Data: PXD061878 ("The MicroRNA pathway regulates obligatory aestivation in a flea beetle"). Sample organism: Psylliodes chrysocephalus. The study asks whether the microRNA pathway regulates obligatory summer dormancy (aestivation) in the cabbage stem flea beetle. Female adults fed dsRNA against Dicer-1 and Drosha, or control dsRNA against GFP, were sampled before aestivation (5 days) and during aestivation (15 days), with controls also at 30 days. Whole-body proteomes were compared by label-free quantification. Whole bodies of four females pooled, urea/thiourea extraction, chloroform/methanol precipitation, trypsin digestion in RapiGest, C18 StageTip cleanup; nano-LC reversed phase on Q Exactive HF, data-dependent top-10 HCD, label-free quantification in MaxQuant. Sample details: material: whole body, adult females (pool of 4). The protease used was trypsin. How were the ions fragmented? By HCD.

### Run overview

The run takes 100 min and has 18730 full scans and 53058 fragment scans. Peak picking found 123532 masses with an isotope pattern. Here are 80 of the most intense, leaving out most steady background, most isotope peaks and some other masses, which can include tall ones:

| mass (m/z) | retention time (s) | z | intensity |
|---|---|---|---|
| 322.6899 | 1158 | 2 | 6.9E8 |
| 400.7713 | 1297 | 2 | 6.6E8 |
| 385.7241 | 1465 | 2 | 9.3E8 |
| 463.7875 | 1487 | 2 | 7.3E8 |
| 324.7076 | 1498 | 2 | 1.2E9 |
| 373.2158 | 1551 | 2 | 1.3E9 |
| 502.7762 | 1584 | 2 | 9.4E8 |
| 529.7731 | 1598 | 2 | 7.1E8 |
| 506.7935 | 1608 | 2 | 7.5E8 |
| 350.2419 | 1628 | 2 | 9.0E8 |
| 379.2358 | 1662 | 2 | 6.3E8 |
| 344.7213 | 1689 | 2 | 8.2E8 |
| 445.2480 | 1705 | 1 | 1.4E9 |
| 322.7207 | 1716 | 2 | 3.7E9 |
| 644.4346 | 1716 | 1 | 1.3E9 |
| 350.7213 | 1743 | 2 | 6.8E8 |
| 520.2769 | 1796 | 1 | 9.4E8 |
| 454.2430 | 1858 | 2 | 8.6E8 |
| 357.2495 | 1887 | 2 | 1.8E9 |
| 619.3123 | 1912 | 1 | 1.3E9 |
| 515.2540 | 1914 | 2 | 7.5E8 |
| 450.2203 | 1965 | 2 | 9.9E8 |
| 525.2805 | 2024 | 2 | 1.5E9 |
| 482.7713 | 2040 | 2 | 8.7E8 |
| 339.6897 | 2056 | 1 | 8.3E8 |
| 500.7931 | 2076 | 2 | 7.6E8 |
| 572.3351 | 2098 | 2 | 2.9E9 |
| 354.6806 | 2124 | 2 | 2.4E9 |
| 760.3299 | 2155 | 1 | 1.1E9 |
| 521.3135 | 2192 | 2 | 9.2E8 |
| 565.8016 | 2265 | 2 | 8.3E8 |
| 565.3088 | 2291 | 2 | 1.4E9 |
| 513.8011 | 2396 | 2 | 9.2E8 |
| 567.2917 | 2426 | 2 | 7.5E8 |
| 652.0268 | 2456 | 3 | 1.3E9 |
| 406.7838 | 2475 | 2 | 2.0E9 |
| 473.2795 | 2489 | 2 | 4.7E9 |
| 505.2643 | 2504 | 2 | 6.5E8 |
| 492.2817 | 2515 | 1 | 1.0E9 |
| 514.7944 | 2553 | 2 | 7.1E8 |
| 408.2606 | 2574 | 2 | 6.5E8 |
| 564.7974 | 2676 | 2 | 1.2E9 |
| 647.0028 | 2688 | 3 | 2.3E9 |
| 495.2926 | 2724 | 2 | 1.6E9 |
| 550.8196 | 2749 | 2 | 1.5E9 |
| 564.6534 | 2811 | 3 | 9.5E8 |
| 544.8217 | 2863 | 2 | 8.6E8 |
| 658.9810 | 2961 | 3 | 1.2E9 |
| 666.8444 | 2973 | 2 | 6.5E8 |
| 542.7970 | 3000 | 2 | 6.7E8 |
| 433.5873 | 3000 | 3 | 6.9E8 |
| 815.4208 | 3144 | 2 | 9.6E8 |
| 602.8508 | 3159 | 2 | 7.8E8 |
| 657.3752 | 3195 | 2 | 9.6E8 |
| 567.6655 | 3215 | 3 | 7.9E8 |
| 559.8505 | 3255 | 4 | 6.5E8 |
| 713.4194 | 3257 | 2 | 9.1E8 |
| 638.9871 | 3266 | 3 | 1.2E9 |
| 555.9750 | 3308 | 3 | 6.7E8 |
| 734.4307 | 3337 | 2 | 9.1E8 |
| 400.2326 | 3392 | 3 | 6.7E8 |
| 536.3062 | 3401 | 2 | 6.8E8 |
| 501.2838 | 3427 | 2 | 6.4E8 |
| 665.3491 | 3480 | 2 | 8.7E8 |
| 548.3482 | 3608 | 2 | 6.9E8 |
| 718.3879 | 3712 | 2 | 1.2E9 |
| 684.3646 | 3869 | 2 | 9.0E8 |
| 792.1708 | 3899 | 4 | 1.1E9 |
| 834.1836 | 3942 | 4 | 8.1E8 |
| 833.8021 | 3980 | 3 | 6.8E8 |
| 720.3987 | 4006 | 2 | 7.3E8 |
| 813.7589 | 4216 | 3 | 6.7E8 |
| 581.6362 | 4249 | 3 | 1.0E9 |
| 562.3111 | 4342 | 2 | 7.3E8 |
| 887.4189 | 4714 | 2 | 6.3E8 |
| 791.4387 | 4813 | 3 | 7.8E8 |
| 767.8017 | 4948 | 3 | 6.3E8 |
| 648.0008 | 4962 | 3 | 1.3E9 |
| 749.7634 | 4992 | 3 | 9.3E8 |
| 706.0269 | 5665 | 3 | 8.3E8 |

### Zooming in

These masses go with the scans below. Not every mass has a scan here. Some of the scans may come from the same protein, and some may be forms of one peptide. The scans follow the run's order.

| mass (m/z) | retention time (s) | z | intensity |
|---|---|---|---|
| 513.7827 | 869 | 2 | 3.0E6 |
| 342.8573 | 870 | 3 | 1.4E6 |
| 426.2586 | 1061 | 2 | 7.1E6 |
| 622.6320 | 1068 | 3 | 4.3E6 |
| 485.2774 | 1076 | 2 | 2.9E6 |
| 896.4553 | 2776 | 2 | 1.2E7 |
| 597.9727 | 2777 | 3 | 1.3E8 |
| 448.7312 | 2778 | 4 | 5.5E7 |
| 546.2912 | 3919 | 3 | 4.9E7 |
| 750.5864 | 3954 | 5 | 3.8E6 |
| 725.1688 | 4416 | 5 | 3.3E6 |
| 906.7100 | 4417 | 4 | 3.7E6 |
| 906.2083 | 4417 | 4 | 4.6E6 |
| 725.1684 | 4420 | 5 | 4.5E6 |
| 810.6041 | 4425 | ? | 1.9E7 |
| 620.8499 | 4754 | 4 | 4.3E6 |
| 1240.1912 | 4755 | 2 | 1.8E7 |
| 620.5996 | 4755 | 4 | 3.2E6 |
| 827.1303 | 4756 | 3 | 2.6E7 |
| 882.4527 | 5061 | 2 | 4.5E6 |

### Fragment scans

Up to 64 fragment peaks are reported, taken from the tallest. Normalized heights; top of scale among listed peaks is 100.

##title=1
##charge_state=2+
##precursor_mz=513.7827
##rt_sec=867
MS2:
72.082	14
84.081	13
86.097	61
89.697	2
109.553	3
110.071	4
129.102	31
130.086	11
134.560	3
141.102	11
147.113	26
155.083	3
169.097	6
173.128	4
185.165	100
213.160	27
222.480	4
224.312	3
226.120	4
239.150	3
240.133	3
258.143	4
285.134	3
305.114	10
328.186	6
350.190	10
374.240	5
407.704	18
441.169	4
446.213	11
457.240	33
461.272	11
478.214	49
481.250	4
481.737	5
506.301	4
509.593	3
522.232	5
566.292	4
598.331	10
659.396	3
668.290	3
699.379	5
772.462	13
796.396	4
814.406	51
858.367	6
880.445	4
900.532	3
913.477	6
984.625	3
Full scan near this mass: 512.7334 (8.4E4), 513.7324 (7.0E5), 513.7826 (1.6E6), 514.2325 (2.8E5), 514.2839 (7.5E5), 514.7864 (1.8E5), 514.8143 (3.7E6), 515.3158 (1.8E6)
Rank 1: LVDTHSVQK (very strong, 99%)
Protein: Glucose-methanol-choline oxidoreductase N-terminal domain-containing protein (PSYICH_LOCUS8790, A0A9P0GFY0)
Identified fragments:
147.113  y1
374.240  y3
461.272  y4
598.331  y5
699.379  y6
350.190  y6++
814.406  y7
407.704  y7++
913.477  y8
457.240  y8++
213.160  b2
328.186  b3
566.292  b5
880.445  b8
129.102  y1-H2O
130.086  y1-NH3
258.143  y2-NH3
796.396  y7-H2O
185.165  a2
441.169  int DTHS
72.082  imm. V
84.081  imm. K-NH3
86.097  imm. L/I
110.071  imm. H

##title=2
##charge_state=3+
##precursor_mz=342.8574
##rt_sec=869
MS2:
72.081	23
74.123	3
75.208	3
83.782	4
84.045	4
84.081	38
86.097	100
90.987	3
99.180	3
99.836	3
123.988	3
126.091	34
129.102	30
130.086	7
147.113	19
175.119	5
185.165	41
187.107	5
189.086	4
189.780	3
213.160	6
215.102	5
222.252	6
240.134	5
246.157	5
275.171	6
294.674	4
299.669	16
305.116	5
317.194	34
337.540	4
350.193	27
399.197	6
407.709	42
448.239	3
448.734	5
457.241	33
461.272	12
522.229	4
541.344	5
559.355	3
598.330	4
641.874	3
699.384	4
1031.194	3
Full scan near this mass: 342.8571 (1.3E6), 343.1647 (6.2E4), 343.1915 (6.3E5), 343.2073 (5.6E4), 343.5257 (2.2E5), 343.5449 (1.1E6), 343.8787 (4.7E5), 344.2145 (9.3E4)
Same neutral mass as scan 1, at another charge and at about the same time. Shared peaks include scan 1's b2, y1, y4, y5, y6, y6++, y7++ and y8++.
Rank 1: LVDTHSVQK (very strong, 99%)
Protein: Glucose-methanol-choline oxidoreductase N-terminal domain-containing protein (PSYICH_LOCUS8790, A0A9P0GFY0)
Identified fragments:
147.113  y1
275.171  y2
461.272  y4
598.330  y5
299.669  y5++
699.384  y6
350.193  y6++
407.709  y7++
457.241  y8++
213.160  b2
129.102  y1-H2O
130.086  y1-NH3
399.197  y7-NH3++
448.239  y8-H2O++
185.165  a2
187.107  int SV
215.102  int VD
72.081  imm. V
84.045  imm. Q-NH3
84.081  imm. K-NH3
86.097  imm. L/I

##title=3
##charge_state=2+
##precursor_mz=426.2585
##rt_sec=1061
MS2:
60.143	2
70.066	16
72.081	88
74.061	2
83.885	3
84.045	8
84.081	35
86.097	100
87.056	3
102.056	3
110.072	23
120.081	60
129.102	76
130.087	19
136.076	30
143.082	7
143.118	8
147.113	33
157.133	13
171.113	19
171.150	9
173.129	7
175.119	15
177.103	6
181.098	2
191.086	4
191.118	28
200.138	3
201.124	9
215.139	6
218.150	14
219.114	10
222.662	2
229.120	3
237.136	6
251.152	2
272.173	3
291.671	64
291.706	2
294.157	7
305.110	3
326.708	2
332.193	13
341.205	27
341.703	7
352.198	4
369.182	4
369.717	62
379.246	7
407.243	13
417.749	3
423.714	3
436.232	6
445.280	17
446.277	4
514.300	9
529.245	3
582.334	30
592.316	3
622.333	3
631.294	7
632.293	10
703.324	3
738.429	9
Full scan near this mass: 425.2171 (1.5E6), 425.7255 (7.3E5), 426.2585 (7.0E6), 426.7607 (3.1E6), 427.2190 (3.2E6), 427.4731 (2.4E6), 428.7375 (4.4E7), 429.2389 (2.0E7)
Rank 1: LGVHLNAK (very strong, 99%)
Protein: Glucose-methanol-choline oxidoreductase N-terminal domain-containing protein (PSYICH_LOCUS8790, A0A9P0GFY0)
Identified fragments:
147.113  y1
218.150  y2
332.193  y3
445.280  y4
582.334  y5
291.671  y5++
341.205  y6++
738.429  y7
369.717  y7++
171.113  b2
407.243  b4
129.102  y1-H2O
130.087  y1-NH3
200.138  y2-H2O
201.124  y2-NH3
143.118  a2
379.246  a4
417.749  parent-NH3++
237.136  int VH
251.152  int HL
294.157  int GVH
436.232  int HLNA
72.081  imm. V
84.081  imm. K-NH3
86.097  imm. L/I
87.056  imm. N
110.072  imm. H

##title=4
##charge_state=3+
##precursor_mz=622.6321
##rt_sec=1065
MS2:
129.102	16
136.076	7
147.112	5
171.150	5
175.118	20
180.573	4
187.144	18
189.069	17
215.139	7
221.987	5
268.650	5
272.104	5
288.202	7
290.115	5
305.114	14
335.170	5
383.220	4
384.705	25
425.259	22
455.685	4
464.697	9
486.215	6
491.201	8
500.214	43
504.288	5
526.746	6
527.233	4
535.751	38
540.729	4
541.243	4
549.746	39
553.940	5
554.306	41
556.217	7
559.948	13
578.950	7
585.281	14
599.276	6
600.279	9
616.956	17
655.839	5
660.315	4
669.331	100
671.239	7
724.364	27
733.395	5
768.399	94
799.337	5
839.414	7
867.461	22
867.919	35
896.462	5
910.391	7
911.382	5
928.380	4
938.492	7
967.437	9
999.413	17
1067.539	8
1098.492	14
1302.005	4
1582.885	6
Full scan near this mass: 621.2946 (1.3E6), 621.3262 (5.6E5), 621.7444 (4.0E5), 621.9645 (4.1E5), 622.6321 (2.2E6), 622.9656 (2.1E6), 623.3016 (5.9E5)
Rank 1: MGTEHDKEAVVDEHLR (very strong, 99%)
Protein: Glucose-methanol-choline oxidoreductase N-terminal domain-containing protein (PSYICH_LOCUS8790, A0A9P0GFY0)
Identified fragments:
175.118  y1
288.202  y2
425.259  y3
554.306  y4
669.331  y5
335.170  y5++
768.399  y6
384.705  y6++
867.461  y7
938.492  y8
1067.539  y9
655.839  y11++
724.364  y12++
839.414  y14++
867.919  y15++
578.950  y15+++
189.069  b2
290.115  b3
556.217  b5
671.239  b6
799.337  b7
928.380  b8
464.697  b8++
999.413  b9
500.214  b9++
1098.492  b10
549.746  b10++
599.276  b11++
268.650  y4-H2O++
272.104  b3-H2O
455.685  b8-H2O++
491.201  b9-H2O++
541.243  b10-NH3++
616.956  parent-NH3+++

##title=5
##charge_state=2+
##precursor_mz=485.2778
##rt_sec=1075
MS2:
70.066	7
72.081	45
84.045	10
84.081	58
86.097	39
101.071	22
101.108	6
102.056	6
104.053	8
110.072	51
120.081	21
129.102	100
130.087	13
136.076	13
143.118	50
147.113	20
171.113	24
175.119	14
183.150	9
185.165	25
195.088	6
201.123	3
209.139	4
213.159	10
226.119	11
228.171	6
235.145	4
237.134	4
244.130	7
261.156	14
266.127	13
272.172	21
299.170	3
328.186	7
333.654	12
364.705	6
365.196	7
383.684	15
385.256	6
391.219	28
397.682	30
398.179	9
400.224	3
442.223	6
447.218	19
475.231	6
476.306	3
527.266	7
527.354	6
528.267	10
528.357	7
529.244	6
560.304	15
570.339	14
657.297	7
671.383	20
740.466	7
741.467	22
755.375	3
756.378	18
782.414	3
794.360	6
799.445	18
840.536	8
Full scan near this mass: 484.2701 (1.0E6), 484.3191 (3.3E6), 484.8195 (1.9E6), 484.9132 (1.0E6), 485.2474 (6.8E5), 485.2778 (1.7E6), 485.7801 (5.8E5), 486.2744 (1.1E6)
Rank 1: AVQTGQLPR (very strong, 99%)
Protein: COP9 signalosome complex subunit 6 (PSYICH_LOCUS5556, A0A9P0CQU5)
Identified fragments:
175.119  y1
272.172  y2
385.256  y3
570.339  y5
671.383  y6
799.445  y7
171.113  b2
299.170  b3
400.224  b4
782.414  y7-NH3
391.219  y7-H2O++
143.118  a2
70.066  imm. P
72.081  imm. V
84.045  imm. Q-NH3
86.097  imm. L/I
101.071  imm. Q

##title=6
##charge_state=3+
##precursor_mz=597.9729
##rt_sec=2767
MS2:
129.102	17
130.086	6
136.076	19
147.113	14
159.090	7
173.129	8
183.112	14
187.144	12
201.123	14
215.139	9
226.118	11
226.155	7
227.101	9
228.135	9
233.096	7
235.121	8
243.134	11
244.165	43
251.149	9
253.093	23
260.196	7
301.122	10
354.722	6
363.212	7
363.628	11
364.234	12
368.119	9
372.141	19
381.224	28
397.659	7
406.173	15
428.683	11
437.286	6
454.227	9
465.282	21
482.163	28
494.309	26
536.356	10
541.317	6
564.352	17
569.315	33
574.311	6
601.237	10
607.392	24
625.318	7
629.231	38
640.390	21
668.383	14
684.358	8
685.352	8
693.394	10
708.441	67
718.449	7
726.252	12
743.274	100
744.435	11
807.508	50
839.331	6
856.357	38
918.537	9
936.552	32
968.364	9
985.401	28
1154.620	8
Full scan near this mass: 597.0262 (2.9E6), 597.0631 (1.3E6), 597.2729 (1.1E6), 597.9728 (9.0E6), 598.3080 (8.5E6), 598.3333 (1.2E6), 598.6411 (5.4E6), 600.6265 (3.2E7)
Rank 1: DHDNFNIEVTLLHPK (very strong, 99%)
Protein: Glucose-methanol-choline oxidoreductase N-terminal domain-containing protein (PSYICH_LOCUS8790, A0A9P0GFY0)
Identified fragments:
147.113  y1
244.165  y2
381.224  y3
494.309  y4
607.392  y5
708.441  y6
354.722  y6++
807.508  y7
936.552  y8
253.093  b2
368.119  b3
482.163  b4
629.231  b5
743.274  b6
372.141  b6++
856.357  b7
428.683  b7++
985.401  b8
129.102  y1-H2O
130.086  y1-NH3
226.155  y2-H2O
363.212  y3-H2O
918.537  y8-H2O
726.252  b6-NH3
363.628  b6-NH3++
839.331  b7-NH3
601.237  a5
173.129  int VT-CO
183.112  int VT-H2O
187.144  int TL-CO
201.123  int VT
215.139  int TL
228.135  int NI
235.121  int HP
243.134  int IE
251.149  int LH
364.234  int LLH
465.282  int TLLH

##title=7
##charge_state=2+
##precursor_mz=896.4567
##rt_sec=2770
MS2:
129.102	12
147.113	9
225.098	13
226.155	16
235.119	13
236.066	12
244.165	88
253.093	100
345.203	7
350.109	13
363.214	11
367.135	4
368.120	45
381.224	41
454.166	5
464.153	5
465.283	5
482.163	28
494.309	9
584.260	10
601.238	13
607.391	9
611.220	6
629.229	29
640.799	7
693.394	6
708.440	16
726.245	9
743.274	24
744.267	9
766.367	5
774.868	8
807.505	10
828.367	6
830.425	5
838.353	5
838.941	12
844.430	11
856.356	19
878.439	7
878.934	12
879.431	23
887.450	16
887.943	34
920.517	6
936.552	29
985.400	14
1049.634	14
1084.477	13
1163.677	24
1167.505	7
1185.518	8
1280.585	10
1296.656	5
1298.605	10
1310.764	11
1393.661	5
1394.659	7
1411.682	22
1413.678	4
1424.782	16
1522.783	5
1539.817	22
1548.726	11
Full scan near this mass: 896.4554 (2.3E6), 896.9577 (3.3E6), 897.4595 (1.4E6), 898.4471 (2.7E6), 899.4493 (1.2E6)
Same neutral mass as scan 6, in a different charge state and at about the same time. The peaks in common include that scan's y1, y2, y3, y4, y5, y6, y7 and y8.
Rank 1: DHDNFNIEVTLLHPK (very strong, 99%)
Protein: Glucose-methanol-choline oxidoreductase N-terminal domain-containing protein (PSYICH_LOCUS8790, A0A9P0GFY0)
Identified fragments:
147.113  y1
244.165  y2
381.224  y3
494.309  y4
607.391  y5
708.440  y6
807.505  y7
936.552  y8
1049.634  y9
1163.677  y10
1424.782  y12
1539.817  y13
838.941  y14++
253.093  b2
368.120  b3
482.163  b4
629.229  b5
743.274  b6
856.356  b7
985.400  b8
1084.477  b9
1185.518  b10
1298.605  b11
1411.682  b12
774.868  b13++
129.102  y1-H2O
226.155  y2-H2O
363.214  y3-H2O
1522.783  y13-NH3
830.425  y14-NH3++
350.109  b3-H2O
464.153  b4-H2O
611.220  b5-H2O
726.245  b6-NH3
838.353  b7-H2O
1167.505  b10-H2O
584.260  b10-H2O++
1280.585  b11-H2O
640.799  b11-H2O++
1393.661  b12-H2O
1394.659  b12-NH3
766.367  b13-NH3++
225.098  a2
454.166  a4
601.238  a5
828.367  a7
887.450  parent-H2O++
887.943  parent-NH3++
235.119  int HP
367.135  int HDN
465.283  int TLLH

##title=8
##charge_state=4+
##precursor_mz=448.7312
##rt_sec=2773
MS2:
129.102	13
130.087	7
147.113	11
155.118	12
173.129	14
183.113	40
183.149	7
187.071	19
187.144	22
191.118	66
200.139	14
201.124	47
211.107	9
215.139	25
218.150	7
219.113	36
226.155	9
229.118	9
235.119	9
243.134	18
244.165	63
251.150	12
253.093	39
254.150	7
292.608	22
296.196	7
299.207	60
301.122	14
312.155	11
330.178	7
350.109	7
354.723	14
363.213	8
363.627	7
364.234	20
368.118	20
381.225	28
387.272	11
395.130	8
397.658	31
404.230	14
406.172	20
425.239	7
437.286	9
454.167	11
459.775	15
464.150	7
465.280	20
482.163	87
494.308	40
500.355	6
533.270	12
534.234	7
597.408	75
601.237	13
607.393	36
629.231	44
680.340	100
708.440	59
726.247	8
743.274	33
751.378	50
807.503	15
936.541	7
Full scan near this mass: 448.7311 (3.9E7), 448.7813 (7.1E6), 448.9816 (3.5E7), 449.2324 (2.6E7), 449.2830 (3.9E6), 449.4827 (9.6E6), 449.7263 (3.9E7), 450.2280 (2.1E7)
The same neutral mass as scan 6, at another charge and at about the same time. Shared peaks include scan 6's y1, y2, y3, y4, y5, y6, y6++ and y7.
Rank 1: DHDNFNIEVTLLHPK (very strong, 99%)
Protein: Glucose-methanol-choline oxidoreductase N-terminal domain-containing protein (PSYICH_LOCUS8790, A0A9P0GFY0)
Identified fragments:
147.113  y1
244.165  y2
381.225  y3
191.118  y3++
494.308  y4
607.393  y5
708.440  y6
354.723  y6++
807.503  y7
253.093  b2
368.118  b3
482.163  b4
629.231  b5
743.274  b6
129.102  y1-H2O
130.087  y1-NH3
226.155  y2-H2O
363.213  y3-H2O
459.775  y8-H2O++
350.109  b3-H2O
464.150  b4-H2O
726.247  b6-NH3
363.627  b6-NH3++
454.167  a4
601.237  a5
173.129  int VT-CO
183.113  int VT-H2O
187.144  int TL-CO
201.124  int VT
211.107  int EV-H2O
215.139  int TL
229.118  int EV
235.119  int HP
243.134  int IE
251.150  int LH
364.234  int LLH
465.280  int TLLH
Apparently also in the isolation window: FAFEWAK [z=2] - y2 218.150, b2 219.113, y3 404.230, y4 533.270, y5 680.340, y6 751.378

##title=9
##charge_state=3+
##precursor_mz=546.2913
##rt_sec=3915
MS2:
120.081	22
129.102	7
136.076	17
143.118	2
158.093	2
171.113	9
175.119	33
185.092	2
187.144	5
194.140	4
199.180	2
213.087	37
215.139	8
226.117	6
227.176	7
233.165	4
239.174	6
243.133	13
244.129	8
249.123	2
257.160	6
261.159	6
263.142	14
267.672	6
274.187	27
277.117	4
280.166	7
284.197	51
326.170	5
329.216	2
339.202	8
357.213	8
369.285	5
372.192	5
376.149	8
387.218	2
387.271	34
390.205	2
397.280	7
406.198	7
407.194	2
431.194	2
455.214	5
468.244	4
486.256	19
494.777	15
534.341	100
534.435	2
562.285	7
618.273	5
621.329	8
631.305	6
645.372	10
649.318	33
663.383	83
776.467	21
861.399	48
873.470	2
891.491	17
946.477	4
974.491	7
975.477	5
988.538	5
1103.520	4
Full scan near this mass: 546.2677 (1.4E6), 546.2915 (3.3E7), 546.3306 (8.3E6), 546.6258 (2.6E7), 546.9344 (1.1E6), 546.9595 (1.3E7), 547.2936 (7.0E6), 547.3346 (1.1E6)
Rank 1: DKLEYPDIEFLVR (very strong, 99%)
Protein: Glucose-methanol-choline oxidoreductase N-terminal domain-containing protein (PSYICH_LOCUS8790, A0A9P0GFY0)
Identified fragments:
175.119  y1
274.187  y2
387.271  y3
194.140  y3++
534.341  y4
267.672  y4++
663.383  y5
776.467  y6
891.491  y7
988.538  y8
494.777  y8++
244.129  b2
357.213  b3
486.256  b4
649.318  b5
861.399  b7
974.491  b8
1103.520  b9
158.093  y1-NH3
257.160  y2-NH3
645.372  y5-H2O
226.117  b2-H2O
339.202  b3-H2O
468.244  b4-H2O
631.305  b5-H2O
329.216  a3
185.092  int PD-CO
213.087  int PD
215.139  int LE-CO
233.165  int FL-CO
243.133  int LE
249.123  int EF-CO
261.159  int FL
277.117  int EF
326.170  int PDI
372.192  int IEF-H2O
376.149  int YPD
390.205  int IEF
406.198  int LEY
455.214  int PDIE
120.081  imm. F
136.076  imm. Y

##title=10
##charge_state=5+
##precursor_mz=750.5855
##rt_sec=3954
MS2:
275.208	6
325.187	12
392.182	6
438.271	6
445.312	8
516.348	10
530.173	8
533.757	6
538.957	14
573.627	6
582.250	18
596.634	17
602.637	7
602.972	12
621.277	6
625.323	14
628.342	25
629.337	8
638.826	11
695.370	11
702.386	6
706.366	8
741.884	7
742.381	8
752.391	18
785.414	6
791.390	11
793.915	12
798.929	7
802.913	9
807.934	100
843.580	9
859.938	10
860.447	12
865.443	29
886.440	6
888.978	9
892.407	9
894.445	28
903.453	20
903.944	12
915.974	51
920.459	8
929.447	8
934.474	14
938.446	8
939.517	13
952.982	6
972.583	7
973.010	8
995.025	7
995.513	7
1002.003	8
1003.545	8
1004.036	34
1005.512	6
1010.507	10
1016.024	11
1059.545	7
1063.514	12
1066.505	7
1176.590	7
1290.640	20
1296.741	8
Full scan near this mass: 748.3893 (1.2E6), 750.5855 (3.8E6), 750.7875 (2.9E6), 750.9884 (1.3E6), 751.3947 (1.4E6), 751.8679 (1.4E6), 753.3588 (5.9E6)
Rank 1: LHDTDPLHHPLINTNSLTDPDDSDLETLLAGIKK (strong, 90%)
Protein: Glucose-methanol-choline oxidoreductase N-terminal domain-containing protein (PSYICH_LOCUS8790, A0A9P0GFY0)
Identified fragments:
275.208  y2
445.312  y4
516.348  y5
843.580  y8
807.934  y15++
538.957  y15+++
865.443  y16++
915.974  y17++
1016.024  y19++
582.250  b5
929.447  b8
1066.505  b9
533.757  b9++
638.826  b11++
695.370  b12++
752.391  b13++
802.913  b14++
859.938  b15++
573.627  b15+++
903.453  b16++
602.637  b16+++
1010.507  b18++
798.929  y15-H2O++
793.915  b14-H2O++
894.445  b16-H2O++
1002.003  b18-NH3++
438.271  int PLIN
530.173  int PDDSD
602.972  b16+++ isotope
860.447  b15++ isotope

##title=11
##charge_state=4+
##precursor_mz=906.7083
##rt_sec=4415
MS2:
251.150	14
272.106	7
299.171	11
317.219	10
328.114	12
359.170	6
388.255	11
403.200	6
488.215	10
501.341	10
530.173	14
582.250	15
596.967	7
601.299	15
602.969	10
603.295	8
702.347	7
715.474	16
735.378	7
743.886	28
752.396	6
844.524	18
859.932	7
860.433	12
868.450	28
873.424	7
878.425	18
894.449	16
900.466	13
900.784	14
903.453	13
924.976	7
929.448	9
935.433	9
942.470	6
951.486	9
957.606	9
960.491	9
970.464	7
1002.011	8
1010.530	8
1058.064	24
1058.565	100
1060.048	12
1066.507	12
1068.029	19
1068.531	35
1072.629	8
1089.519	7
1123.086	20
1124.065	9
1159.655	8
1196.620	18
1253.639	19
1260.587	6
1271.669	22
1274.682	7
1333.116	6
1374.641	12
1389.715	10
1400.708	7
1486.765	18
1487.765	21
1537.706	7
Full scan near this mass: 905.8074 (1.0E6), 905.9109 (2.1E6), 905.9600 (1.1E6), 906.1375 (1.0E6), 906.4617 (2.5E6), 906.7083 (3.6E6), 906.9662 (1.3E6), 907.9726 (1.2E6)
Rank 1: LHDTDPLHHPLINTNSLTDPDDSDLETLLAGIK as its M+3 isotope (strong, 95%)
Protein: Glucose-methanol-choline oxidoreductase N-terminal domain-containing protein (PSYICH_LOCUS8790, A0A9P0GFY0)
Identified fragments:
317.219  y3
388.255  y4
501.341  y5
715.474  y7
844.524  y8
957.606  y9
1072.629  y10
1159.655  y11
1274.682  y12
1486.765  y14
743.886  y14++
251.150  b2
582.250  b5
929.448  b8
1066.507  b9
1389.715  b12
752.396  b13++
859.932  b15++
903.453  b16++
1010.530  b18++
1068.029  b19++
735.378  y14-NH3++
894.449  b16-H2O++
951.486  b17-NH3++
1002.011  b18-NH3++
328.114  int DPD
530.173  int PDDSD
860.433  b15++ isotope
1068.531  b19++ isotope
1487.765  y14 isotope

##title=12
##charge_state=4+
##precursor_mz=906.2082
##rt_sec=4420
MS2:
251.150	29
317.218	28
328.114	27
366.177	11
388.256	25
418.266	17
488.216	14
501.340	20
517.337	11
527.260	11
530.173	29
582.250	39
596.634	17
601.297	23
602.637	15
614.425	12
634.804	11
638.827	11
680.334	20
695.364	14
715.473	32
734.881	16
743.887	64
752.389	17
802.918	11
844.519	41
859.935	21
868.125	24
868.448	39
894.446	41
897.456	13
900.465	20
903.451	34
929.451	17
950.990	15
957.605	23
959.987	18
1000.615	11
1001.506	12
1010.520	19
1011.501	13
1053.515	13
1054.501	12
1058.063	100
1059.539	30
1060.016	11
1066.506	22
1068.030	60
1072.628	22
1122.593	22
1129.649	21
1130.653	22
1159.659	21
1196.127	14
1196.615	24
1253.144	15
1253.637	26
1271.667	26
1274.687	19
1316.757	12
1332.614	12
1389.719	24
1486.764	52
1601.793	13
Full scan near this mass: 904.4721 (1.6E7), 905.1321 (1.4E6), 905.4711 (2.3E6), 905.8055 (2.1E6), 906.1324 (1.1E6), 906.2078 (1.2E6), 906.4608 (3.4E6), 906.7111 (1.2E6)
Rank 1: LHDTDPLHHPLINTNSLTDPDDSDLETLLAGIK as its M+1 isotope (very strong, 99%)
Protein: Glucose-methanol-choline oxidoreductase N-terminal domain-containing protein (PSYICH_LOCUS8790, A0A9P0GFY0)
Identified fragments:
317.218  y3
388.256  y4
501.340  y5
614.425  y6
715.473  y7
844.519  y8
957.605  y9
1072.628  y10
1159.659  y11
1274.687  y12
1486.764  y14
743.887  y14++
1601.793  y15
251.150  b2
366.177  b3
582.250  b5
929.451  b8
1066.506  b9
638.827  b11++
1389.719  b12
695.364  b12++
752.389  b13++
802.918  b14++
859.935  b15++
903.451  b16++
602.637  b16+++
959.987  b17++
1010.520  b18++
1068.030  b19++
1332.614  b24++
734.881  y14-H2O++
894.446  b16-H2O++
950.990  b17-H2O++
1001.506  b18-H2O++
328.114  int DPD
530.173  int PDDSD

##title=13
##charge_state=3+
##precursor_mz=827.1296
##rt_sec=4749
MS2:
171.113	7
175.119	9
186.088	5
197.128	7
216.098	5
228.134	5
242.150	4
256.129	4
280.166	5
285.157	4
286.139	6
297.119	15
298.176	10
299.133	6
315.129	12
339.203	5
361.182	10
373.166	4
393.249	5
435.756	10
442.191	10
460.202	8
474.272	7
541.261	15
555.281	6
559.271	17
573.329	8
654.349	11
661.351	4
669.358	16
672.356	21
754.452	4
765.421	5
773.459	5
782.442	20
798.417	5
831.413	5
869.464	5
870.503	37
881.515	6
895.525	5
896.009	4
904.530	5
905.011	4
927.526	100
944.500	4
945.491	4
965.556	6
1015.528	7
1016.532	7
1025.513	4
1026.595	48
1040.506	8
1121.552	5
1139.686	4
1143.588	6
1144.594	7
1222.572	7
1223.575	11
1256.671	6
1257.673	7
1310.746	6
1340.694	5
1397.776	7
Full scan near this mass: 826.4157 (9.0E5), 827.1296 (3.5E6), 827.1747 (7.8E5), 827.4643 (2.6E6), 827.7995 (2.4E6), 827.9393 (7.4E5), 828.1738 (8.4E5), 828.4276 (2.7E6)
Rank 1: VADSSVIPVTISGNLVGPSIVIGER (very strong, 99%)
Protein: Glucose-methanol-choline oxidoreductase N-terminal domain-containing protein (PSYICH_LOCUS8790, A0A9P0GFY0)
Identified fragments:
175.119  y1
361.182  y3
474.272  y4
573.329  y5
773.459  y7
870.503  y8
435.756  y8++
927.526  y9
1026.595  y10
1139.686  y11
1310.746  y13
1397.776  y14
171.113  b2
286.139  b3
460.202  b5
559.271  b6
672.356  b7
1340.694  b14
896.009  y18-NH3++
442.191  b5-H2O
541.261  b6-H2O
654.349  b7-H2O
197.128  int PV
228.134  int NL
280.166  int PVT-H2O
285.157  int GNL
298.176  int PVT

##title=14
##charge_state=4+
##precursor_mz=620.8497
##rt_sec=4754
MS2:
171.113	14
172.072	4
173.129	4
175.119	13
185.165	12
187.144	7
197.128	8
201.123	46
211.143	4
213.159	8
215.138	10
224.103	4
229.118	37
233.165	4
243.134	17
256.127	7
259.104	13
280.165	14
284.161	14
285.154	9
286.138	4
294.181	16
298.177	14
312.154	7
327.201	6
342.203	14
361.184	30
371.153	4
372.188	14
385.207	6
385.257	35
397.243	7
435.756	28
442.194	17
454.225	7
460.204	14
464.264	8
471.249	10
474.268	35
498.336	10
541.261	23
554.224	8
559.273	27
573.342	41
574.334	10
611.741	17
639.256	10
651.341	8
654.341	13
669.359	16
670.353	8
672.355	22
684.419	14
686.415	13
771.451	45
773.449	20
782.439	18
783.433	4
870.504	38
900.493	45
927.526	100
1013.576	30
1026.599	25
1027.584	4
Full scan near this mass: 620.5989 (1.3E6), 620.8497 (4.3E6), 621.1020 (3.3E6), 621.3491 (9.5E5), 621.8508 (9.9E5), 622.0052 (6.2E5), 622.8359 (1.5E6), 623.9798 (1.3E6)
Rank 1: VADSSVIPVTISGNLVGPSIVIGER as its M+1 isotope (strong, 95%)
Protein: Glucose-methanol-choline oxidoreductase N-terminal domain-containing protein (PSYICH_LOCUS8790, A0A9P0GFY0)
Identified fragments:
175.119  y1
361.184  y3
474.268  y4
573.342  y5
686.415  y6
773.449  y7
870.504  y8
435.756  y8++
927.526  y9
464.264  y9++
1026.599  y10
171.113  b2
286.138  b3
460.204  b5
559.273  b6
672.355  b7
442.194  b5-H2O
541.261  b6-H2O
654.341  b7-H2O
172.072  int GN
173.129  int VT-CO
185.165  int VI-CO
187.144  int TI-CO
197.128  int PV
201.123  int VT
211.143  int IP
213.159  int VI
215.138  int TI
259.104  int SGN
280.165  int PVT-H2O
285.154  int GNL
298.177  int PVT
327.201  int NLV
372.188  int ISGN
397.243  int SVIP

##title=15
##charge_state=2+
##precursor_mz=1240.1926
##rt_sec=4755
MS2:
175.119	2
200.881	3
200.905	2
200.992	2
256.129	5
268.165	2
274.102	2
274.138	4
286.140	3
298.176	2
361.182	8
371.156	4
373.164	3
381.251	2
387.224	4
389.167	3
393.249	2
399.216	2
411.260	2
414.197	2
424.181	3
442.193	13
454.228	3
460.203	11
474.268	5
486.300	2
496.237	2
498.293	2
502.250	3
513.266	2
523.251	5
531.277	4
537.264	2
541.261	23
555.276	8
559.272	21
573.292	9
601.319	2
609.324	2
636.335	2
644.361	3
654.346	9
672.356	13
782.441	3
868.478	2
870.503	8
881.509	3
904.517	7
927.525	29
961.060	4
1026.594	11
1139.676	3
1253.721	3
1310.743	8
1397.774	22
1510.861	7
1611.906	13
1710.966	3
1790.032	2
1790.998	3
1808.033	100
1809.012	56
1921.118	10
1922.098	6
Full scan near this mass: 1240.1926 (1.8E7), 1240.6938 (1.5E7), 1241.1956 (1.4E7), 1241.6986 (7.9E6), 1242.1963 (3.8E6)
The same neutral mass as scan 13, in a different charge state and at about the same time. Shared peaks include scan 13's y3, y4, y8, y9, y10, y11, y13 and y14.
Rank 1: VADSSVIPVTISGNLVGPSIVIGER (very strong, 99%)
Protein: Glucose-methanol-choline oxidoreductase N-terminal domain-containing protein (PSYICH_LOCUS8790, A0A9P0GFY0)
Identified fragments:
175.119  y1
361.182  y3
474.268  y4
870.503  y8
927.525  y9
1026.594  y10
1139.676  y11
1253.721  y12
1310.743  y13
1397.774  y14
1510.861  y15
1611.906  y16
1710.966  y17
1808.033  y18
904.517  y18++
1921.118  y19
961.060  y19++
286.140  b3
460.203  b5
559.272  b6
672.356  b7
868.478  b9
1790.032  y18-H2O
1790.998  y18-NH3
442.193  b5-H2O
541.261  b6-H2O
654.346  b7-H2O
531.277  a6
644.361  a7
256.129  int SSV-H2O
274.102  int ADS
274.138  int SSV
298.176  int PVT
387.224  int SSVI
389.167  int DSSV
411.260  int IPVT
498.293  int PVTIS

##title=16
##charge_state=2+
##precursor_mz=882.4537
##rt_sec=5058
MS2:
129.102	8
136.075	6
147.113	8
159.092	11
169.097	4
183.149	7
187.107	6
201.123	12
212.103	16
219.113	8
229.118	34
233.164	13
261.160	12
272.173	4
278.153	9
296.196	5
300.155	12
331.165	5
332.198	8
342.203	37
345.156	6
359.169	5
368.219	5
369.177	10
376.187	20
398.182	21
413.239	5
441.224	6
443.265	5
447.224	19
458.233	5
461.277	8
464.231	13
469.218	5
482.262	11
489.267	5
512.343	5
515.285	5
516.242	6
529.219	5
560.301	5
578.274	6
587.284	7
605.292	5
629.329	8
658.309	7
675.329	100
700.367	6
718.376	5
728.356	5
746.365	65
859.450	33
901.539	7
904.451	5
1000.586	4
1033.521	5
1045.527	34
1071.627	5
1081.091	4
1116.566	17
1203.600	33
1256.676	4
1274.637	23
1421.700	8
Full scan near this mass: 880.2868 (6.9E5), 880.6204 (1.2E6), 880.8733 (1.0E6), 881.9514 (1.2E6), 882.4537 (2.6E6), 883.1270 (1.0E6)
Rank 1: no peptide assigned

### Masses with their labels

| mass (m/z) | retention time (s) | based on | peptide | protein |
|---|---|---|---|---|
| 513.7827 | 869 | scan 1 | LVDTHSVQK | Glucose-methanol-choline oxidoreductase N-terminal domain-containing protein (A0A9P0GFY0) |
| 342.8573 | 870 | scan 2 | LVDTHSVQK | Glucose-methanol-choline oxidoreductase N-terminal domain-containing protein (A0A9P0GFY0) |
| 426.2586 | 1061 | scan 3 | LGVHLNAK | Glucose-methanol-choline oxidoreductase N-terminal domain-containing protein (A0A9P0GFY0) |
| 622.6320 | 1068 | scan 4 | MGTEHDKEAVVDEHLR | Glucose-methanol-choline oxidoreductase N-terminal domain-containing protein (A0A9P0GFY0) |
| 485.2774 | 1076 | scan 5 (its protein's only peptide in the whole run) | AVQTGQLPR | COP9 signalosome complex subunit 6 (A0A9P0CQU5) (rests on one peptide) |
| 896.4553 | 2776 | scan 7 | DHDNFNIEVTLLHPK | Glucose-methanol-choline oxidoreductase N-terminal domain-containing protein (A0A9P0GFY0) |
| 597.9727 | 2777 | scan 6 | DHDNFNIEVTLLHPK | Glucose-methanol-choline oxidoreductase N-terminal domain-containing protein (A0A9P0GFY0) |
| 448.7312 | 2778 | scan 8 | DHDNFNIEVTLLHPK | Glucose-methanol-choline oxidoreductase N-terminal domain-containing protein (A0A9P0GFY0) |
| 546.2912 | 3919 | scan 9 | DKLEYPDIEFLVR | Glucose-methanol-choline oxidoreductase N-terminal domain-containing protein (A0A9P0GFY0) |
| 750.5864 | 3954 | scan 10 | LHDTDPLHHPLINTNSLTDPDDSDLETLLAGIKK | Glucose-methanol-choline oxidoreductase N-terminal domain-containing protein (A0A9P0GFY0) |
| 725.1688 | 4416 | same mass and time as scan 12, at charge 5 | LHDTDPLHHPLINTNSLTDPDDSDLETLLAGIK as its M+1 isotope | Glucose-methanol-choline oxidoreductase N-terminal domain-containing protein (A0A9P0GFY0) |
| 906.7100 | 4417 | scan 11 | LHDTDPLHHPLINTNSLTDPDDSDLETLLAGIK as its M+3 isotope | Glucose-methanol-choline oxidoreductase N-terminal domain-containing protein (A0A9P0GFY0) |
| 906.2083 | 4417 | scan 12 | LHDTDPLHHPLINTNSLTDPDDSDLETLLAGIK as its M+1 isotope | Glucose-methanol-choline oxidoreductase N-terminal domain-containing protein (A0A9P0GFY0) |
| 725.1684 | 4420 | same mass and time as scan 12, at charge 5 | LHDTDPLHHPLINTNSLTDPDDSDLETLLAGIK as its M+1 isotope | Glucose-methanol-choline oxidoreductase N-terminal domain-containing protein (A0A9P0GFY0) |
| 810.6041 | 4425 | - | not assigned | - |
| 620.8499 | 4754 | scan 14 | VADSSVIPVTISGNLVGPSIVIGER as its M+1 isotope | Glucose-methanol-choline oxidoreductase N-terminal domain-containing protein (A0A9P0GFY0) |
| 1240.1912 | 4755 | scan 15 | VADSSVIPVTISGNLVGPSIVIGER | Glucose-methanol-choline oxidoreductase N-terminal domain-containing protein (A0A9P0GFY0) |
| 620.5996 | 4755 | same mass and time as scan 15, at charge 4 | VADSSVIPVTISGNLVGPSIVIGER | Glucose-methanol-choline oxidoreductase N-terminal domain-containing protein (A0A9P0GFY0) |
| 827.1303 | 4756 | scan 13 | VADSSVIPVTISGNLVGPSIVIGER | Glucose-methanol-choline oxidoreductase N-terminal domain-containing protein (A0A9P0GFY0) |
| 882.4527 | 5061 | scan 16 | not assigned | - |

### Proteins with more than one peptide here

- Scans 1, 2, 3, 4, 6, 7, 8, 9, 10, 11, 12, 13, 14 and 15: 8 peptides of Glucose-methanol-choline oxidoreductase N-terminal domain-containing protein (PSYICH_LOCUS8790, A0A9P0GFY0). These scans cover residues 407-419, 447-461, 468-501, 505-521, 554-569 and 578-602 of its 612 residues.